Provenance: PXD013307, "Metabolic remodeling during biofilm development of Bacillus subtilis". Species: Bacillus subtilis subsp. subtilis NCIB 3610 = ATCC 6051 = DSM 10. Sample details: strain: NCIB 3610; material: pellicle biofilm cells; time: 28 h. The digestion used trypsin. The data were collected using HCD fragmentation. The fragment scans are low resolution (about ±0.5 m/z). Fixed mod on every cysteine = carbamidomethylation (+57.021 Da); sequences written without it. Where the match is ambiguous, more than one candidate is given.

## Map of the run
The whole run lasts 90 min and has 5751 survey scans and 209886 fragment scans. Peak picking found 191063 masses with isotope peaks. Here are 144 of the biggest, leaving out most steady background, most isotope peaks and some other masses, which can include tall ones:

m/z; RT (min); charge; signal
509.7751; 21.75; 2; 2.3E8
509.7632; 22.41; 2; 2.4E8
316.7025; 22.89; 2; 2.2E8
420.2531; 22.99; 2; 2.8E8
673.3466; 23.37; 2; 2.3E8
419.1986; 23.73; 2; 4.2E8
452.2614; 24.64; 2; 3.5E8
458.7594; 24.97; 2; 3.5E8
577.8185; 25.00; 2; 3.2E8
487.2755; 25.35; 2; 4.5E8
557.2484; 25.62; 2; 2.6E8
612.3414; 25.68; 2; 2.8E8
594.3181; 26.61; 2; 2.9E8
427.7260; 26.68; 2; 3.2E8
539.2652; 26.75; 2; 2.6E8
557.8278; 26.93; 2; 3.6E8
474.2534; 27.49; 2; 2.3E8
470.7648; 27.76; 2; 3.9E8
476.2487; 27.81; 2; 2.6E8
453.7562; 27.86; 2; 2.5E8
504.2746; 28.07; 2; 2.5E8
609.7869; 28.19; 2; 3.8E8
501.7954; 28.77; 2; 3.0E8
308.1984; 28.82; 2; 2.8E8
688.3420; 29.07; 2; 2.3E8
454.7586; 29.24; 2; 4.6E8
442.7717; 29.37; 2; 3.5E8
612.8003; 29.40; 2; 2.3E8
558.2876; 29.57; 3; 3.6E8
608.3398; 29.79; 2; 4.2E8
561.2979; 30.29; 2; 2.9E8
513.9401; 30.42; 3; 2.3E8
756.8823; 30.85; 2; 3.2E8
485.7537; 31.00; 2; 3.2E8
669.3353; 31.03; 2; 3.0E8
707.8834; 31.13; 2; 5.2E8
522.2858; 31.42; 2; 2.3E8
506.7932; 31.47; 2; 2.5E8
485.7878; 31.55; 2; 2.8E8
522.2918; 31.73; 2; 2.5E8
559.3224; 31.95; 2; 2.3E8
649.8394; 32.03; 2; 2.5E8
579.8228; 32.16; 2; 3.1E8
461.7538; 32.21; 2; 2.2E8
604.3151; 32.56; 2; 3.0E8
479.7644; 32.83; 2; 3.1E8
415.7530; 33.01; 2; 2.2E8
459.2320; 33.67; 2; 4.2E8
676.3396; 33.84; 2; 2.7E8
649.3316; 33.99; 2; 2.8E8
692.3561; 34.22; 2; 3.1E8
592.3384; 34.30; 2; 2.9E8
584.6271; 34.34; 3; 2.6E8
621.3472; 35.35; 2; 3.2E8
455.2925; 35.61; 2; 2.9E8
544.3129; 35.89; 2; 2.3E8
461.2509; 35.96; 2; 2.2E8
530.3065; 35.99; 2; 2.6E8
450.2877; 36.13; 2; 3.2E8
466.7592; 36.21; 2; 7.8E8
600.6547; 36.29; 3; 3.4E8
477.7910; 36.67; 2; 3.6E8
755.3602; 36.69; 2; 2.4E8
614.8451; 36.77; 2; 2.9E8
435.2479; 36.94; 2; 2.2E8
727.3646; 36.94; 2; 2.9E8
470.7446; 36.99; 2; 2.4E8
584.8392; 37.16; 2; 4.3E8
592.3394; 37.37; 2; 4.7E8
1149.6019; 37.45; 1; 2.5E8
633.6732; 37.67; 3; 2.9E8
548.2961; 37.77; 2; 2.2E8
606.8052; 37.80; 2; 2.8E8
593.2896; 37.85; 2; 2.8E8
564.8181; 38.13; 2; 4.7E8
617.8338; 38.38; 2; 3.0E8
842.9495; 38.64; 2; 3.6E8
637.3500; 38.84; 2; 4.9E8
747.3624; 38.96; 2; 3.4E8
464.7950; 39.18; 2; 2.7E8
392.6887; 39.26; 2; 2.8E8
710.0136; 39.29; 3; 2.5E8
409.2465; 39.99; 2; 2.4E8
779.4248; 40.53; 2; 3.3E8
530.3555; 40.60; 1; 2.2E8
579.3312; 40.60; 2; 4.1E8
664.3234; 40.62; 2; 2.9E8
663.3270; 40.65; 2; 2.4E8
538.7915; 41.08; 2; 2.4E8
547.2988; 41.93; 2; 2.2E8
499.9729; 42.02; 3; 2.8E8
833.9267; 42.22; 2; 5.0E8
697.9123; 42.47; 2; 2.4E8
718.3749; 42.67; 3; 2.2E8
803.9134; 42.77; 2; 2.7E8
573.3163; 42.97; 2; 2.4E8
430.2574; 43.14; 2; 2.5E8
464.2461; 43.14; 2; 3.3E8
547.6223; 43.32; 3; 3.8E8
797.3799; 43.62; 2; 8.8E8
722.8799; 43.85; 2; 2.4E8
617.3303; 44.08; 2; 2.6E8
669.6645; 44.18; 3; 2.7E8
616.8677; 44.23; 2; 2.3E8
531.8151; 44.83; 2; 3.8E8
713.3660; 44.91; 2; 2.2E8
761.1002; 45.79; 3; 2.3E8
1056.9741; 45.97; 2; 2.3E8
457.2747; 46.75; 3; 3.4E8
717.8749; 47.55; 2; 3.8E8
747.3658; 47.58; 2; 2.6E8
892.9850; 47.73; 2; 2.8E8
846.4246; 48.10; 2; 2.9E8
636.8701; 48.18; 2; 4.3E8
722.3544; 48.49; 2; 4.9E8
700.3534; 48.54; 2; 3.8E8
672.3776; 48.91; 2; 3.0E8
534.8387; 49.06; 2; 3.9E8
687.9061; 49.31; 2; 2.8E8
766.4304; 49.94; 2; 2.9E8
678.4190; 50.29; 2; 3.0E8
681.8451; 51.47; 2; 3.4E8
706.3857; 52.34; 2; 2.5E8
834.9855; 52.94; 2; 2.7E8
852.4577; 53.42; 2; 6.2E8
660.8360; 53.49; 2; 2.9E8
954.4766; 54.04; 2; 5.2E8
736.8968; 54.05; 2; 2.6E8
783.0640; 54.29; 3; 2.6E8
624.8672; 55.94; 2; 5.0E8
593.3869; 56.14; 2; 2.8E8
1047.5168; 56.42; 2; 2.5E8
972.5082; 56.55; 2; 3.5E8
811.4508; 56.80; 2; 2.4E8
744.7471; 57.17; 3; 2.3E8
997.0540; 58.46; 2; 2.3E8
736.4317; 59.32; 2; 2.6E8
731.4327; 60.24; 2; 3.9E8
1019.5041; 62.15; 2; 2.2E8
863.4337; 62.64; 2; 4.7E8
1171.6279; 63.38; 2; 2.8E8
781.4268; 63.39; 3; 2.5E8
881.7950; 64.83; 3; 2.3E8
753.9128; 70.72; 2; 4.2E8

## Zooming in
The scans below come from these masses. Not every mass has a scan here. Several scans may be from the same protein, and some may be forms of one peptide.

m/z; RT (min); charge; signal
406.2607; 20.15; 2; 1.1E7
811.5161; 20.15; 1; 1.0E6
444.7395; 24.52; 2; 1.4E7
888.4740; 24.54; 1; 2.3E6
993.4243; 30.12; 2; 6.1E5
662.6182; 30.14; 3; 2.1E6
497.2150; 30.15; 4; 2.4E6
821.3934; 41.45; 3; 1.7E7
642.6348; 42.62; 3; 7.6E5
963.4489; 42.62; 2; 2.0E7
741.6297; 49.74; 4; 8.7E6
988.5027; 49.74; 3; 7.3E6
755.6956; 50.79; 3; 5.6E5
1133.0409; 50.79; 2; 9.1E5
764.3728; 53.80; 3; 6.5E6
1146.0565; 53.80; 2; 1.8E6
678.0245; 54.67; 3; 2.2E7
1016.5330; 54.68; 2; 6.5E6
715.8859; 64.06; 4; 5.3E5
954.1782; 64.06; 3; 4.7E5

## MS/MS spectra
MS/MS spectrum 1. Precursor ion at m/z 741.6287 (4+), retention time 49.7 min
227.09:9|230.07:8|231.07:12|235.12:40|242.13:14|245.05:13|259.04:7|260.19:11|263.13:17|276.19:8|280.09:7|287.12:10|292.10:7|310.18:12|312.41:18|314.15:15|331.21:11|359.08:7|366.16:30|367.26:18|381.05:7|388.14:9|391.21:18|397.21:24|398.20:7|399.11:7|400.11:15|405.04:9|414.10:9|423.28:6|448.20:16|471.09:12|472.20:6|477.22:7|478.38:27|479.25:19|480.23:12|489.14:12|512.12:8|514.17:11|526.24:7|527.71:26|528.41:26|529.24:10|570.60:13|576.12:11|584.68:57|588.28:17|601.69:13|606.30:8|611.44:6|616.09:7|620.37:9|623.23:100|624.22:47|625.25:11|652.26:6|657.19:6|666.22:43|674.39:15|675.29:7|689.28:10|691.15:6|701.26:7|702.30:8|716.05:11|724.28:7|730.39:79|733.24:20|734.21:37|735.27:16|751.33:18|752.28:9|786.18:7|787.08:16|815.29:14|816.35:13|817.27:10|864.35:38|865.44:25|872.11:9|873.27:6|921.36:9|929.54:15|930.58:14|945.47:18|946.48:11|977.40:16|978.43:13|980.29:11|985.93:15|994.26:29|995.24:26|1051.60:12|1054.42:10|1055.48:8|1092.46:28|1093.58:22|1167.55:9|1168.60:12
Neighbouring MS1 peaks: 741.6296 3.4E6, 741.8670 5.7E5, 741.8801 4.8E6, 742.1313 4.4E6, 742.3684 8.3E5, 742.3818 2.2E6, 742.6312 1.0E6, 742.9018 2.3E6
Interpreted peaks: y5 (623.23), b10^2 (584.68), y5 13C (624.22), b11^2 (666.22), y7 (864.35), b3 (366.16), b17^2 (994.26), b8^2 (478.38), b9^2 (527.71), y7 13C (865.44), y3 (397.21), y6 (751.33), y8 (977.40), b16^2 (929.54), y2 (310.18), b9 (1054.42), b10 (1167.55), b15^2 (872.11), y6 13C (752.28), y5-NH3 (606.30), b9 13C (1055.48), y4 (526.24), y2-H2O (292.10), y3 13C (398.20), y10^2 (611.44)
Suggested sequence: DLHLPNHQVLYQLGNDELLQPESYK
Posterior probability: 99%
Other contenders: none

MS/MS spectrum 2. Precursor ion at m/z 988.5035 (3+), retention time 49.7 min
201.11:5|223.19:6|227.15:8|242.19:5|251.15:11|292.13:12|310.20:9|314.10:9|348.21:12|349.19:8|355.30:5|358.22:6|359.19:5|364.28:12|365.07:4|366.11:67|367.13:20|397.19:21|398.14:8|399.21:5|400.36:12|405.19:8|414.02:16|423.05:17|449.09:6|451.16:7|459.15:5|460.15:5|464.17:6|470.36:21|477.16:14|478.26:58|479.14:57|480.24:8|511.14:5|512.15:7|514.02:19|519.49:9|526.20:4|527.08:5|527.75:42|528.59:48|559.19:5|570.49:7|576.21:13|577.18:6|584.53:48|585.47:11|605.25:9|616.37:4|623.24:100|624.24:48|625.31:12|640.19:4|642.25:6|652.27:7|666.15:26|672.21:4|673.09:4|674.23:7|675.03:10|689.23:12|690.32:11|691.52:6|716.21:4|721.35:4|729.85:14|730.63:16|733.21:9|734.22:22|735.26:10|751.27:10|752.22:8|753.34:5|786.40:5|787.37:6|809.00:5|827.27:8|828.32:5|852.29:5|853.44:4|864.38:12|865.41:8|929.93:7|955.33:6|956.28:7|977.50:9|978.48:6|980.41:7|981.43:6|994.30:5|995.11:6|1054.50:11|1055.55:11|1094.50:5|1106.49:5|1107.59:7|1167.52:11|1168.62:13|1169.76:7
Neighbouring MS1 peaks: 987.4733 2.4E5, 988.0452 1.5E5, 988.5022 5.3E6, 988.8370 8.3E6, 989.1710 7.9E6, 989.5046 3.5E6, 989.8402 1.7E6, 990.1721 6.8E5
Same neutral mass as scan 1, in a different charge state and at about the same time. Recurring here: scan 1's b10^2, y2, y3, y4, y5, y6, y7 and y8.
Interpreted peaks: y5 (623.24), b3 (366.11), b8^2 (478.26), y5 13C (624.24), b10^2 (584.53), b9^2 (527.75), y3 (397.19), b3 13C (367.13), b12^2 (729.85), b5 (576.21), y2-H2O (292.13), y7 (864.38), b9 (1054.50), b10 (1167.52), y6 (751.27), y8 (977.50), y2 (310.20), y5-H2O (605.25), b7 (827.27), y7 13C (865.41), y3 13C (398.14), b5 13C (577.18), y8 13C (978.48), b7 13C (828.32), y9 (1106.49), a2 (201.11), b13^2 (786.40), y4 (526.20)
Suggested sequence: DLHLPNHQVLYQLGNDELLQPESYK
Posterior probability: 99%
Other contenders: none

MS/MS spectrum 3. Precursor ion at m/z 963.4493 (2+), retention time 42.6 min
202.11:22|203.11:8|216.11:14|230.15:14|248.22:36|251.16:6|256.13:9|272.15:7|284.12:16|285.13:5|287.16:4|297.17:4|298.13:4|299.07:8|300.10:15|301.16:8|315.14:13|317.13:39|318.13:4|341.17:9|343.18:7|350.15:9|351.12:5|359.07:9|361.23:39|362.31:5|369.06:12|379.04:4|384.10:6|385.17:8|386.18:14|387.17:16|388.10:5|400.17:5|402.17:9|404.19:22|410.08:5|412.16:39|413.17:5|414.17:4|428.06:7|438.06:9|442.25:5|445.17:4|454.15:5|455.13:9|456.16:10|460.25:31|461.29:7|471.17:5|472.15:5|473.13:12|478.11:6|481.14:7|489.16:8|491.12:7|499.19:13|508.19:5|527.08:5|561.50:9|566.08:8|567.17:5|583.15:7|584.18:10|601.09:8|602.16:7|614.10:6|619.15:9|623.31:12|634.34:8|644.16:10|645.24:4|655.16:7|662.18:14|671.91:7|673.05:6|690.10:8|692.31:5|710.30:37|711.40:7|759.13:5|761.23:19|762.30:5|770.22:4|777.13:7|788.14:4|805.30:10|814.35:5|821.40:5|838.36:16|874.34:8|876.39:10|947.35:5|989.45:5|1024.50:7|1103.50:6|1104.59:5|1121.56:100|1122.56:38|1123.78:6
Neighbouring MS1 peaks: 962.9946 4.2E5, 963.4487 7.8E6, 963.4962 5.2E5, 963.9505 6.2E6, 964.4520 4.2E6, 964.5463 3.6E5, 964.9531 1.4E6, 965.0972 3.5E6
Interpreted peaks: y9 (1121.56), y3 (361.23), b3 (317.13), y9 13C (1122.56), y6 (710.30), y2 (248.22), y4 (460.25), b2 (202.11), b4 (404.19), y7 (838.36), b4-NH3 (387.17), b3-NH3 (300.10), y2-H2O (230.15), b4-H2O (386.18), a7 (662.18), y5 (623.31), b5-H2O (473.13), b8 (805.30), y9^2 (561.50), b6 (619.15), b7 (690.10), b3-H2O (299.07), b6-H2O (601.09), y3-H2O (343.18), y8 (1024.50), b5 (491.12), y4 13C (461.29), y6 13C (711.40), y9-H2O (1103.50), y7-NH3 (821.40), y3 13C (362.31), b4-NH3 13C (388.10), y6-H2O (692.31), y4-H2O (442.25)
Suggested sequence: SNDSSQADPWQSYVLTK
Posterior probability: 99%
Other contenders: none

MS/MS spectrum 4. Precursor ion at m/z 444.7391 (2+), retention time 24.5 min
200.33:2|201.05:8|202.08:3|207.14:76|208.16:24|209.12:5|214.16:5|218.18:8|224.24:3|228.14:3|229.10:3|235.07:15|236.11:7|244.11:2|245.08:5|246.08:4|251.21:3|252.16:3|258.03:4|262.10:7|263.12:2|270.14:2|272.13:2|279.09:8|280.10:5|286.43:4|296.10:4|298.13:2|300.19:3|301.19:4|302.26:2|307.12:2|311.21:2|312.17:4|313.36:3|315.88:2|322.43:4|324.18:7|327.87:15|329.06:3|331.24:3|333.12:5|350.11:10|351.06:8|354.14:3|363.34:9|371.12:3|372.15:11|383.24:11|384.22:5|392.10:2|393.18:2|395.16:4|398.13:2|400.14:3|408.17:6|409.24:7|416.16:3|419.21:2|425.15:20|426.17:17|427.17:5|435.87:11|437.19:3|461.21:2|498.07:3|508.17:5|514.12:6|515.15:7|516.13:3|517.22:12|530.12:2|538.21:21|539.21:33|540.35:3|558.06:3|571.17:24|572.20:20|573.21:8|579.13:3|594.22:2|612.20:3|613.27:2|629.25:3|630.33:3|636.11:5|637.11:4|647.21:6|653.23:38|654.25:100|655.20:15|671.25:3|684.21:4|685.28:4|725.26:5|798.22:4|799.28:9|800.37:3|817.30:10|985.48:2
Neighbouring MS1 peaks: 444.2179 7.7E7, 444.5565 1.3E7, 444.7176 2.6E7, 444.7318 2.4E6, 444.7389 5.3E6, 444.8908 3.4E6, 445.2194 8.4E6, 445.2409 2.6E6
Interpreted peaks: y5 (654.25), a2 (207.14), b5-H2O (653.23), y5^2 (327.87), y5 13C (655.20), b2 (235.07), y4 (517.22), precursor-H2O^2 (435.87), b3 (372.15), y6^2 (363.34), y2-NH3 (201.05), y2 (218.18), y3 (331.24), b3-H2O (354.14), b5 (671.25)
Suggested sequence: YAHWLAK
Posterior probability: 98%
Other contenders: none

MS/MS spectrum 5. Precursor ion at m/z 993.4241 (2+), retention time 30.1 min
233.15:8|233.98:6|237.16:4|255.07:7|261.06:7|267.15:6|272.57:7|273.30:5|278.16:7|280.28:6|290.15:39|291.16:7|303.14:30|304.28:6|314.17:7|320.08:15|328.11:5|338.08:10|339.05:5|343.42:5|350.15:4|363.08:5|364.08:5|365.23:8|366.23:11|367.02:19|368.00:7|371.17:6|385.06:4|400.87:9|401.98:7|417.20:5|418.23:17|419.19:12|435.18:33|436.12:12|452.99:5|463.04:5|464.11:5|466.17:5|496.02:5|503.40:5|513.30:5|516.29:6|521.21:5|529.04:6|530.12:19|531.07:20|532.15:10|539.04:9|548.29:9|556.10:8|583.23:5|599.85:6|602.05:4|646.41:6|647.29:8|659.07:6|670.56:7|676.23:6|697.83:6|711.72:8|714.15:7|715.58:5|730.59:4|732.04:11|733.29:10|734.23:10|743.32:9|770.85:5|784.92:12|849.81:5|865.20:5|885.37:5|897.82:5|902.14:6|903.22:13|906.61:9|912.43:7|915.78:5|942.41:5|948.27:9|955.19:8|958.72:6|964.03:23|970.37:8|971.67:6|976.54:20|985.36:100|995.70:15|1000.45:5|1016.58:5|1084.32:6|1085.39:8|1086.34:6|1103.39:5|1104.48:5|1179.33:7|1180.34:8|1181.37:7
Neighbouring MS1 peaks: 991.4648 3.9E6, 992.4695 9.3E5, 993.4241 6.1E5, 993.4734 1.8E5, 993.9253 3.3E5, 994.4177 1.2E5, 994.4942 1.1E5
Interpreted peaks: precursor-NH3^2 (985.36), y2 (290.15), b3 (435.18), b2-NH3 (303.14), b4-NH3 (531.07), b4-H2O (530.12), b3-NH3 (418.23), b2 (320.08), b3 13C (436.12), b13^2 (906.61), b4 (548.29), b7 (970.37), y4 (556.10), b5 (676.23), b3-H2O (417.20), y6-NH3 (885.37)
Suggested sequence: YRDLQMYNCWHEDR
Posterior probability: 99%
Other contenders: none

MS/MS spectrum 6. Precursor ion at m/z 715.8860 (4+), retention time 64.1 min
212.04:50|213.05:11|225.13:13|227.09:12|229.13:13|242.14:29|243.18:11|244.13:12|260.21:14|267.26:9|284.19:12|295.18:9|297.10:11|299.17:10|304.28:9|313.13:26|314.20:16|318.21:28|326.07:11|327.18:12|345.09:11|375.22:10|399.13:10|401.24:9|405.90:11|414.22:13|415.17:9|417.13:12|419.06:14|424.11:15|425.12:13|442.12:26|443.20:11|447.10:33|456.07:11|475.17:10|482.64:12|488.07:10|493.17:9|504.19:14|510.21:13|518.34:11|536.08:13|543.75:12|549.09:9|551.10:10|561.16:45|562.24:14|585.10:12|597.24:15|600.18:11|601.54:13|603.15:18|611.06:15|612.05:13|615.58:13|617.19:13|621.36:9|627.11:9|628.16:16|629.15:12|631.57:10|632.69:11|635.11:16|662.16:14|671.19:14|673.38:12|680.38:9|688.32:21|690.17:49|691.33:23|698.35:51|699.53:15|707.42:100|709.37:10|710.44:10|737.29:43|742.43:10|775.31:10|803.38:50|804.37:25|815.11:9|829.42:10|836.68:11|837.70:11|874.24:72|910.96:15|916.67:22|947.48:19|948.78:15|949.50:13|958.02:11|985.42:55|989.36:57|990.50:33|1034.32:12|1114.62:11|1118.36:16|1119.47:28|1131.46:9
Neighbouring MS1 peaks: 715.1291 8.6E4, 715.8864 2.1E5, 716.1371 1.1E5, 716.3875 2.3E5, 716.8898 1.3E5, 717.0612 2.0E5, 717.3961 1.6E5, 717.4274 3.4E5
Interpreted peaks: y15^2 (874.24), y3^2 (212.04), y6 (737.29), b2 or y2-H2O (242.14), b19^2 (1119.47), y8 (947.48), y2 (260.21), y4 (510.21), b6 (673.38), b9 (1114.62), b3 (299.17), b7 (829.42)
Suggested sequence: LQGNIFRVWEEHFGLSPINLSYLK
Posterior probability: 99%
Other contenders: none

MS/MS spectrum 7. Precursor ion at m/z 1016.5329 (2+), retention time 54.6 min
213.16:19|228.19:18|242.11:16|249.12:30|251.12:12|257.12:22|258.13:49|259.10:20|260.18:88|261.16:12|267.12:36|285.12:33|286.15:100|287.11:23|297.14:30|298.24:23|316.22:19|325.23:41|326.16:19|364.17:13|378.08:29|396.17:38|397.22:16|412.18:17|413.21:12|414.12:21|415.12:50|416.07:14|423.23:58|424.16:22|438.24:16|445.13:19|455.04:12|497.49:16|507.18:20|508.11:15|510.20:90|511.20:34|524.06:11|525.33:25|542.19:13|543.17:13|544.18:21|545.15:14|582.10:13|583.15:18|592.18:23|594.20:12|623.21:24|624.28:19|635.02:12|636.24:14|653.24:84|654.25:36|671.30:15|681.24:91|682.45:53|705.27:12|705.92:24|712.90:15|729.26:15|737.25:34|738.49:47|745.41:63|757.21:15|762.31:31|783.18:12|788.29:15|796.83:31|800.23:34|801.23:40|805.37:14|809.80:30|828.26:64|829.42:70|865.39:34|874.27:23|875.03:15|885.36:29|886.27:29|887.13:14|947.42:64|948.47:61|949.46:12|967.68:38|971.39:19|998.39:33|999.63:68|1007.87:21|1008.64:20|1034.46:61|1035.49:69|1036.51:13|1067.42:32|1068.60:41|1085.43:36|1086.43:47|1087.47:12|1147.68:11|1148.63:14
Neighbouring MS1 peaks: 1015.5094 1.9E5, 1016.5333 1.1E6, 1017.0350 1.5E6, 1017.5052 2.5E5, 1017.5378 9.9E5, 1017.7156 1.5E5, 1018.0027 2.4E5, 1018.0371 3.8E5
Against scan 6, the neutral mass is about 828.46 Da lighter. Shared peaks include that scan's y2, y4, y6 and y8. Shifted by that mass: scan 6's b9 to 286.15 (b2 here).
Interpreted peaks: b2 (286.15), b5 (681.24), y4 (510.20), y2 (260.18), a5 (653.24), b6 (828.26), y8 (947.42), y9 (1034.46), y3 (423.23), b3 (415.12), a2 (258.13), b9 (1085.43), y6 (737.25), y4 13C (511.20), b8 (998.39), b9-H2O (1067.42), b7 (885.36), y5 (623.21), y3 13C (424.16), b4 (544.18), y2-H2O (242.11), b3 13C (416.07), y10 (1147.68)
Suggested sequence: VWEEHFGLSPINLSYLK
Posterior probability: 99%
Other contenders: none

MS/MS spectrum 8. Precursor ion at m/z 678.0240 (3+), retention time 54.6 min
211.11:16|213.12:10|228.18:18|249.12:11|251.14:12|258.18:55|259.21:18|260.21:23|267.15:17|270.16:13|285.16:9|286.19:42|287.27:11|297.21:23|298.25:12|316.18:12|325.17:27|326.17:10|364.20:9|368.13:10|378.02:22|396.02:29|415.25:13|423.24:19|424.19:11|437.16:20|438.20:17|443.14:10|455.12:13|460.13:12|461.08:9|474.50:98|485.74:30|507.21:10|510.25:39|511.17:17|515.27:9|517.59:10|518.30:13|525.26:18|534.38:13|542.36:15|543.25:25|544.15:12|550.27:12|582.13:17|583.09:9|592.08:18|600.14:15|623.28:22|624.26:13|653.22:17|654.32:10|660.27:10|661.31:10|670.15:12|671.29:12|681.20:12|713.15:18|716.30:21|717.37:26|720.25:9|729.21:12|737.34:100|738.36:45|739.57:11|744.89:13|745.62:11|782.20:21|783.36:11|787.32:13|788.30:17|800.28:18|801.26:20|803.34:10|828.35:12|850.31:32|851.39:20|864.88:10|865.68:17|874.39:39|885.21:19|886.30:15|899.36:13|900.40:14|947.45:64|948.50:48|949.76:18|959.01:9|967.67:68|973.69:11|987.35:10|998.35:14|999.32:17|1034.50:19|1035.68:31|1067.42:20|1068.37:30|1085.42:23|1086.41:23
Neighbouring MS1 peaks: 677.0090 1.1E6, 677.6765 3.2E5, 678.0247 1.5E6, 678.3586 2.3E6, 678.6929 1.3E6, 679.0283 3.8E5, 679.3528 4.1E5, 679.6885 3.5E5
The same neutral mass as scan 7, in a different charge state and at about the same time. The peaks in common include scan 7's b9, y2, y3, y4, y5, y6, y8 and y9.
Interpreted peaks: y6 (737.34), y8^2 (474.50), y8 (947.45), a2 (258.18), y8 13C (948.50), y6 13C (738.36), b2 (286.19), y4 (510.25), y15^2 (874.39), y7 (850.31), b9^2 (543.25), b9 (1085.42), y2 (260.21), y5 (623.28), y7 13C (851.39), y9 (1034.50), y3 (423.24), y4 13C (511.17), b8 (998.35), y13^2 (744.89), b5 (681.20), b6 (828.35), b7^2 (443.14)
Suggested sequence: VWEEHFGLSPINLSYLK
Posterior probability: 99%
Other contenders: none

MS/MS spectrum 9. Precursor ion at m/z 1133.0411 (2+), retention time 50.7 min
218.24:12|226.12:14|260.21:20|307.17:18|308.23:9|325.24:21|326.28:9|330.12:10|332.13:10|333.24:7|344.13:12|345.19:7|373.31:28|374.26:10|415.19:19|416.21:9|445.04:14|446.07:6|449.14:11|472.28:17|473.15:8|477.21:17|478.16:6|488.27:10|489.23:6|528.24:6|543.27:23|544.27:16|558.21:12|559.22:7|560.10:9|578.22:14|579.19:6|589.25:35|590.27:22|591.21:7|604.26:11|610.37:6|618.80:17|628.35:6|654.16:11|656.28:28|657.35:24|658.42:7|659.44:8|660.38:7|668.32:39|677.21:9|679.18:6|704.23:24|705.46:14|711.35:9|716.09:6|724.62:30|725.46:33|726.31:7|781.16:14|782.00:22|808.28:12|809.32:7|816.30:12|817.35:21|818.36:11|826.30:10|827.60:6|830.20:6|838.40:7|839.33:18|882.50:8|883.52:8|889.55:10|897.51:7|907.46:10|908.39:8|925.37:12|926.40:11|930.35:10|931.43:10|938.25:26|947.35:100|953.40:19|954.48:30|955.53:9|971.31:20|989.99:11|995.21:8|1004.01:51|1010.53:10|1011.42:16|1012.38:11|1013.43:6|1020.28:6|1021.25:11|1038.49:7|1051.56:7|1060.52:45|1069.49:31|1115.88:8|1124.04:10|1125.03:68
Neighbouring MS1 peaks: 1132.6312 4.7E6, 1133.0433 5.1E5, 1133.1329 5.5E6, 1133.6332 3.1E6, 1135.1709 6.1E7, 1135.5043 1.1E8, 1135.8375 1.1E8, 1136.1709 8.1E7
Interpreted peaks: b6 (725.46), b4 (477.21), b5 (578.22), y8 or b8 (925.37), b7-H2O (808.28), y2 (218.24), y5-H2O (558.21), a4 (449.14), b7 (826.30), precursor-H2O^2 (1124.04), b8-H2O or y8-H2O (907.46), a9 (1010.53), b5-H2O (560.10), y6 (677.21), y6-H2O (659.44), b9 (1038.49), a8 (897.51), b6 13C (726.31), b4 13C (478.16), b5 13C (579.19)
Suggested sequence: (pyro)-QDLHTFTVLSQSTFTNEDAK
Posterior probability: 99%
Other contenders: none

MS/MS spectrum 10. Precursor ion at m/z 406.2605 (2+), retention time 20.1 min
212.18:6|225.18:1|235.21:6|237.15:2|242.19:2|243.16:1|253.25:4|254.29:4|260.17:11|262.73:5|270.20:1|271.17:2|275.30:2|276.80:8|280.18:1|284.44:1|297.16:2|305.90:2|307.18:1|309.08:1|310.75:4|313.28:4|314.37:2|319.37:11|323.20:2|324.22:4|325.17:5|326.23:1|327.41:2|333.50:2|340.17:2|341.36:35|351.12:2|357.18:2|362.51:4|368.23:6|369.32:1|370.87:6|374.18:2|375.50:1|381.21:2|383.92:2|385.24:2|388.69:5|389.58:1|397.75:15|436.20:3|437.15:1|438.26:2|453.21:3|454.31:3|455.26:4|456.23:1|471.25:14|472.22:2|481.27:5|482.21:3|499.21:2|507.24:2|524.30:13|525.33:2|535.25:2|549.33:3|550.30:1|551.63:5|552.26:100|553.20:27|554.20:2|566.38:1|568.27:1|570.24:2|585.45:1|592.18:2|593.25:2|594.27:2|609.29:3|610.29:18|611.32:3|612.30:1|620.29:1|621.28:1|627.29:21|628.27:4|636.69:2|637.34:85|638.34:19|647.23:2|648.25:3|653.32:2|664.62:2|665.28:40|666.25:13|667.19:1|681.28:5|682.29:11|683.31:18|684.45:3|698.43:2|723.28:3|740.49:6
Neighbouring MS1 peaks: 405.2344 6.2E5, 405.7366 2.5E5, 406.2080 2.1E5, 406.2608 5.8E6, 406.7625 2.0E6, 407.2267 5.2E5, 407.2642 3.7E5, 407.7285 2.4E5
Interpreted peaks: b5 (552.26), b6 (665.28), b3 (341.36), b5 13C (553.20), y5 (627.29), y5-NH3 (610.29), y4 (471.25), b6 13C (666.25), a5 (524.30), y2 (260.17), b5^2 (276.80), y6 (740.49), b3-NH3 (324.22), a3 (313.28), y5 13C (628.27), y5-NH3 13C (611.32), b6-NH3 (648.25), b5-NH3 (535.25), y2-H2O (242.19), y3 (374.18), b4 (438.26), y4 13C (472.22)
Suggested sequence: AIRPNLK
Posterior probability: 99%
Other contenders: none

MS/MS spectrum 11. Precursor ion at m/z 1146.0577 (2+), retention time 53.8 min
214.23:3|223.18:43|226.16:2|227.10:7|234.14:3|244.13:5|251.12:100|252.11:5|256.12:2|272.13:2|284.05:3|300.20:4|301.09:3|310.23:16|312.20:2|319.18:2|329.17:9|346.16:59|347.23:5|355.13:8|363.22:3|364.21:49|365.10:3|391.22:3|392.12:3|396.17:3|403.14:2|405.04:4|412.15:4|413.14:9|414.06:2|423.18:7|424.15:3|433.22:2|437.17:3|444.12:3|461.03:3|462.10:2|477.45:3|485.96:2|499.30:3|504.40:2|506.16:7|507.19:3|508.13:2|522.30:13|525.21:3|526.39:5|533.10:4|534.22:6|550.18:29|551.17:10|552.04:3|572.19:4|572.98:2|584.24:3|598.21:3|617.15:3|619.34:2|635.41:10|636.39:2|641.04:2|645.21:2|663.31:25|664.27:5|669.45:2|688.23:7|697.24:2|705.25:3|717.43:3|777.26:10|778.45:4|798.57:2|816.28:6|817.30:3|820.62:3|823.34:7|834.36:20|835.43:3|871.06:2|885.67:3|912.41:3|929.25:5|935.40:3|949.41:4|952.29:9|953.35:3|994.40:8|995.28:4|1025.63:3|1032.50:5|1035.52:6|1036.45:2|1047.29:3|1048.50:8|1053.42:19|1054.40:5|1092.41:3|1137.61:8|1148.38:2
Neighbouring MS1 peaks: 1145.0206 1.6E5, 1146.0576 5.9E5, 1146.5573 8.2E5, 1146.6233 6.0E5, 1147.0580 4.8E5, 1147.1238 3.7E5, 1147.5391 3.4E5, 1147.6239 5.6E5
Interpreted peaks: b2 (251.12), b3-H2O (346.16), b3 (364.21), a2 (223.18), b4 (550.18), b5 (663.31), y7 (834.36), b8 (1053.42), y2 (310.23), a4 (522.30), y6 (777.26), a5 (635.41), b7 (952.29), y8 (994.40), b6 (823.34), y3 (423.18), y4-NH3 (534.22), b8-H2O (1035.52), b8 13C (1054.40), b5 13C (664.27), y8 13C (995.28), y6 13C (778.45), y7 13C (835.43), b7 13C (953.35), b3 13C (365.10), y3 13C (424.15), b5-H2O (645.21), b8-H2O 13C (1036.45)
Suggested sequence: HLLWICETPFCGPEQLYK
Posterior probability: 99%
Other contenders: none

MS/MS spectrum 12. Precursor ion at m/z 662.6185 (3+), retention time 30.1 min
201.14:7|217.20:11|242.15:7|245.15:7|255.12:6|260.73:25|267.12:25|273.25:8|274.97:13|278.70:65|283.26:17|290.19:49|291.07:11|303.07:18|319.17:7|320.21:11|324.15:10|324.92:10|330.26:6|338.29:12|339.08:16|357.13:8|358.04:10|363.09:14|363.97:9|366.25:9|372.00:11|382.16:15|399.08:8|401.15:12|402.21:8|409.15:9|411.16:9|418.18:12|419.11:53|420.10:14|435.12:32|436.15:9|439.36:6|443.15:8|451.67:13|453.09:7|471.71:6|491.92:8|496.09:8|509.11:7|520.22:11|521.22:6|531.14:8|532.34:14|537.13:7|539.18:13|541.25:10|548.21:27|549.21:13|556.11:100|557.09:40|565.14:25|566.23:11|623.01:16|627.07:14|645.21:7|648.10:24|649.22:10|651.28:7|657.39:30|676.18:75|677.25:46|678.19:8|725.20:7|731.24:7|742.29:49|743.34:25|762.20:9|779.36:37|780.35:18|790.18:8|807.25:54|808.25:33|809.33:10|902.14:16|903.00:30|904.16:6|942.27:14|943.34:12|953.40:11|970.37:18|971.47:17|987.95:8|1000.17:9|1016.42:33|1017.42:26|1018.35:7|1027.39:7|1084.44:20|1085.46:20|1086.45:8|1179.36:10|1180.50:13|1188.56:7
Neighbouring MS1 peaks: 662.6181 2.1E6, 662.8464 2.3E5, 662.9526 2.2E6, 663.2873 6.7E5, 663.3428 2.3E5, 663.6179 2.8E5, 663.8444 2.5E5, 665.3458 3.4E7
The same neutral mass as scan 5, at another charge and at about the same time. The peaks in common include scan 5's b2, b3, b4, b5, b7, y2 and y4.
Interpreted peaks: y4 (556.11), b5 (676.18), y4^2 (278.70), b6 (807.25), y3 (419.11), y2 (290.19), y5 (742.29), y4 13C (557.09), a6 (779.36), b6 13C (808.25), y7 (1016.42), b3 (435.12), y13-H2O^2 (903.00), b4 (548.21), y7 13C (1017.42), y5 13C (743.34), b8 (1084.44), b2-NH3 (303.07), b7 (970.37), b9^2 (623.01), y3 13C (420.10), b4 13C (549.21), y4-NH3 (539.18), y6^2 (451.67), y3-H2O (401.15), a4 (520.22), b2 (320.21), y8 (1179.36), b3 13C (436.15), b4-NH3 (531.14), y5-NH3 (725.20), y7^2 (509.11)
Suggested sequence: YRDLQMYNCWHEDR
Posterior probability: 99%
Other contenders: none

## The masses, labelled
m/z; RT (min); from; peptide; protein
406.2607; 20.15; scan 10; AIRPNLK; asnH
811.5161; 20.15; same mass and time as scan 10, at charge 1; AIRPNLK; asnH
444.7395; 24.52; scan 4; YAHWLAK; asnH
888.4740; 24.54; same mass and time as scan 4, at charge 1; YAHWLAK; asnH
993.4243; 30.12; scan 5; YRDLQMYNCWHEDR; asnH
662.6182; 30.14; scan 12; YRDLQMYNCWHEDR; asnH
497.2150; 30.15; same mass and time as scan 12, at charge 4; YRDLQMYNCWHEDR; asnH
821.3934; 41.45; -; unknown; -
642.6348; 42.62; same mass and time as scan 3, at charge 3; SNDSSQADPWQSYVLTK; asnH
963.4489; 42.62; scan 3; SNDSSQADPWQSYVLTK; asnH
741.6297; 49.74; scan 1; DLHLPNHQVLYQLGNDELLQPESYK; asnH
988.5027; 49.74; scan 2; DLHLPNHQVLYQLGNDELLQPESYK; asnH
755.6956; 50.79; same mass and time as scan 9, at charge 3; (pyro)-QDLHTFTVLSQSTFTNEDAK; asnH
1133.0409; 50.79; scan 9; (pyro)-QDLHTFTVLSQSTFTNEDAK; asnH
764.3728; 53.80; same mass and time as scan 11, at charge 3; HLLWICETPFCGPEQLYK; asnH
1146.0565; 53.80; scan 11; HLLWICETPFCGPEQLYK; asnH
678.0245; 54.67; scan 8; VWEEHFGLSPINLSYLK; asnH
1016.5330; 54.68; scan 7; VWEEHFGLSPINLSYLK; asnH
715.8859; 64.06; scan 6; LQGNIFRVWEEHFGLSPINLSYLK; asnH
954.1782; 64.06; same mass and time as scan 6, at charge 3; LQGNIFRVWEEHFGLSPINLSYLK; asnH

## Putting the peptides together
- Scans 1, 2, 3, 4, 5, 6, 7, 8, 9, 10, 11 and 12: 9 peptides of Asparagine synthetase [glutamine-hydrolyzing] 2 (asnH, P42113). These scans cover residues 291-360, 369-375 and 420-474 of its 747 residues.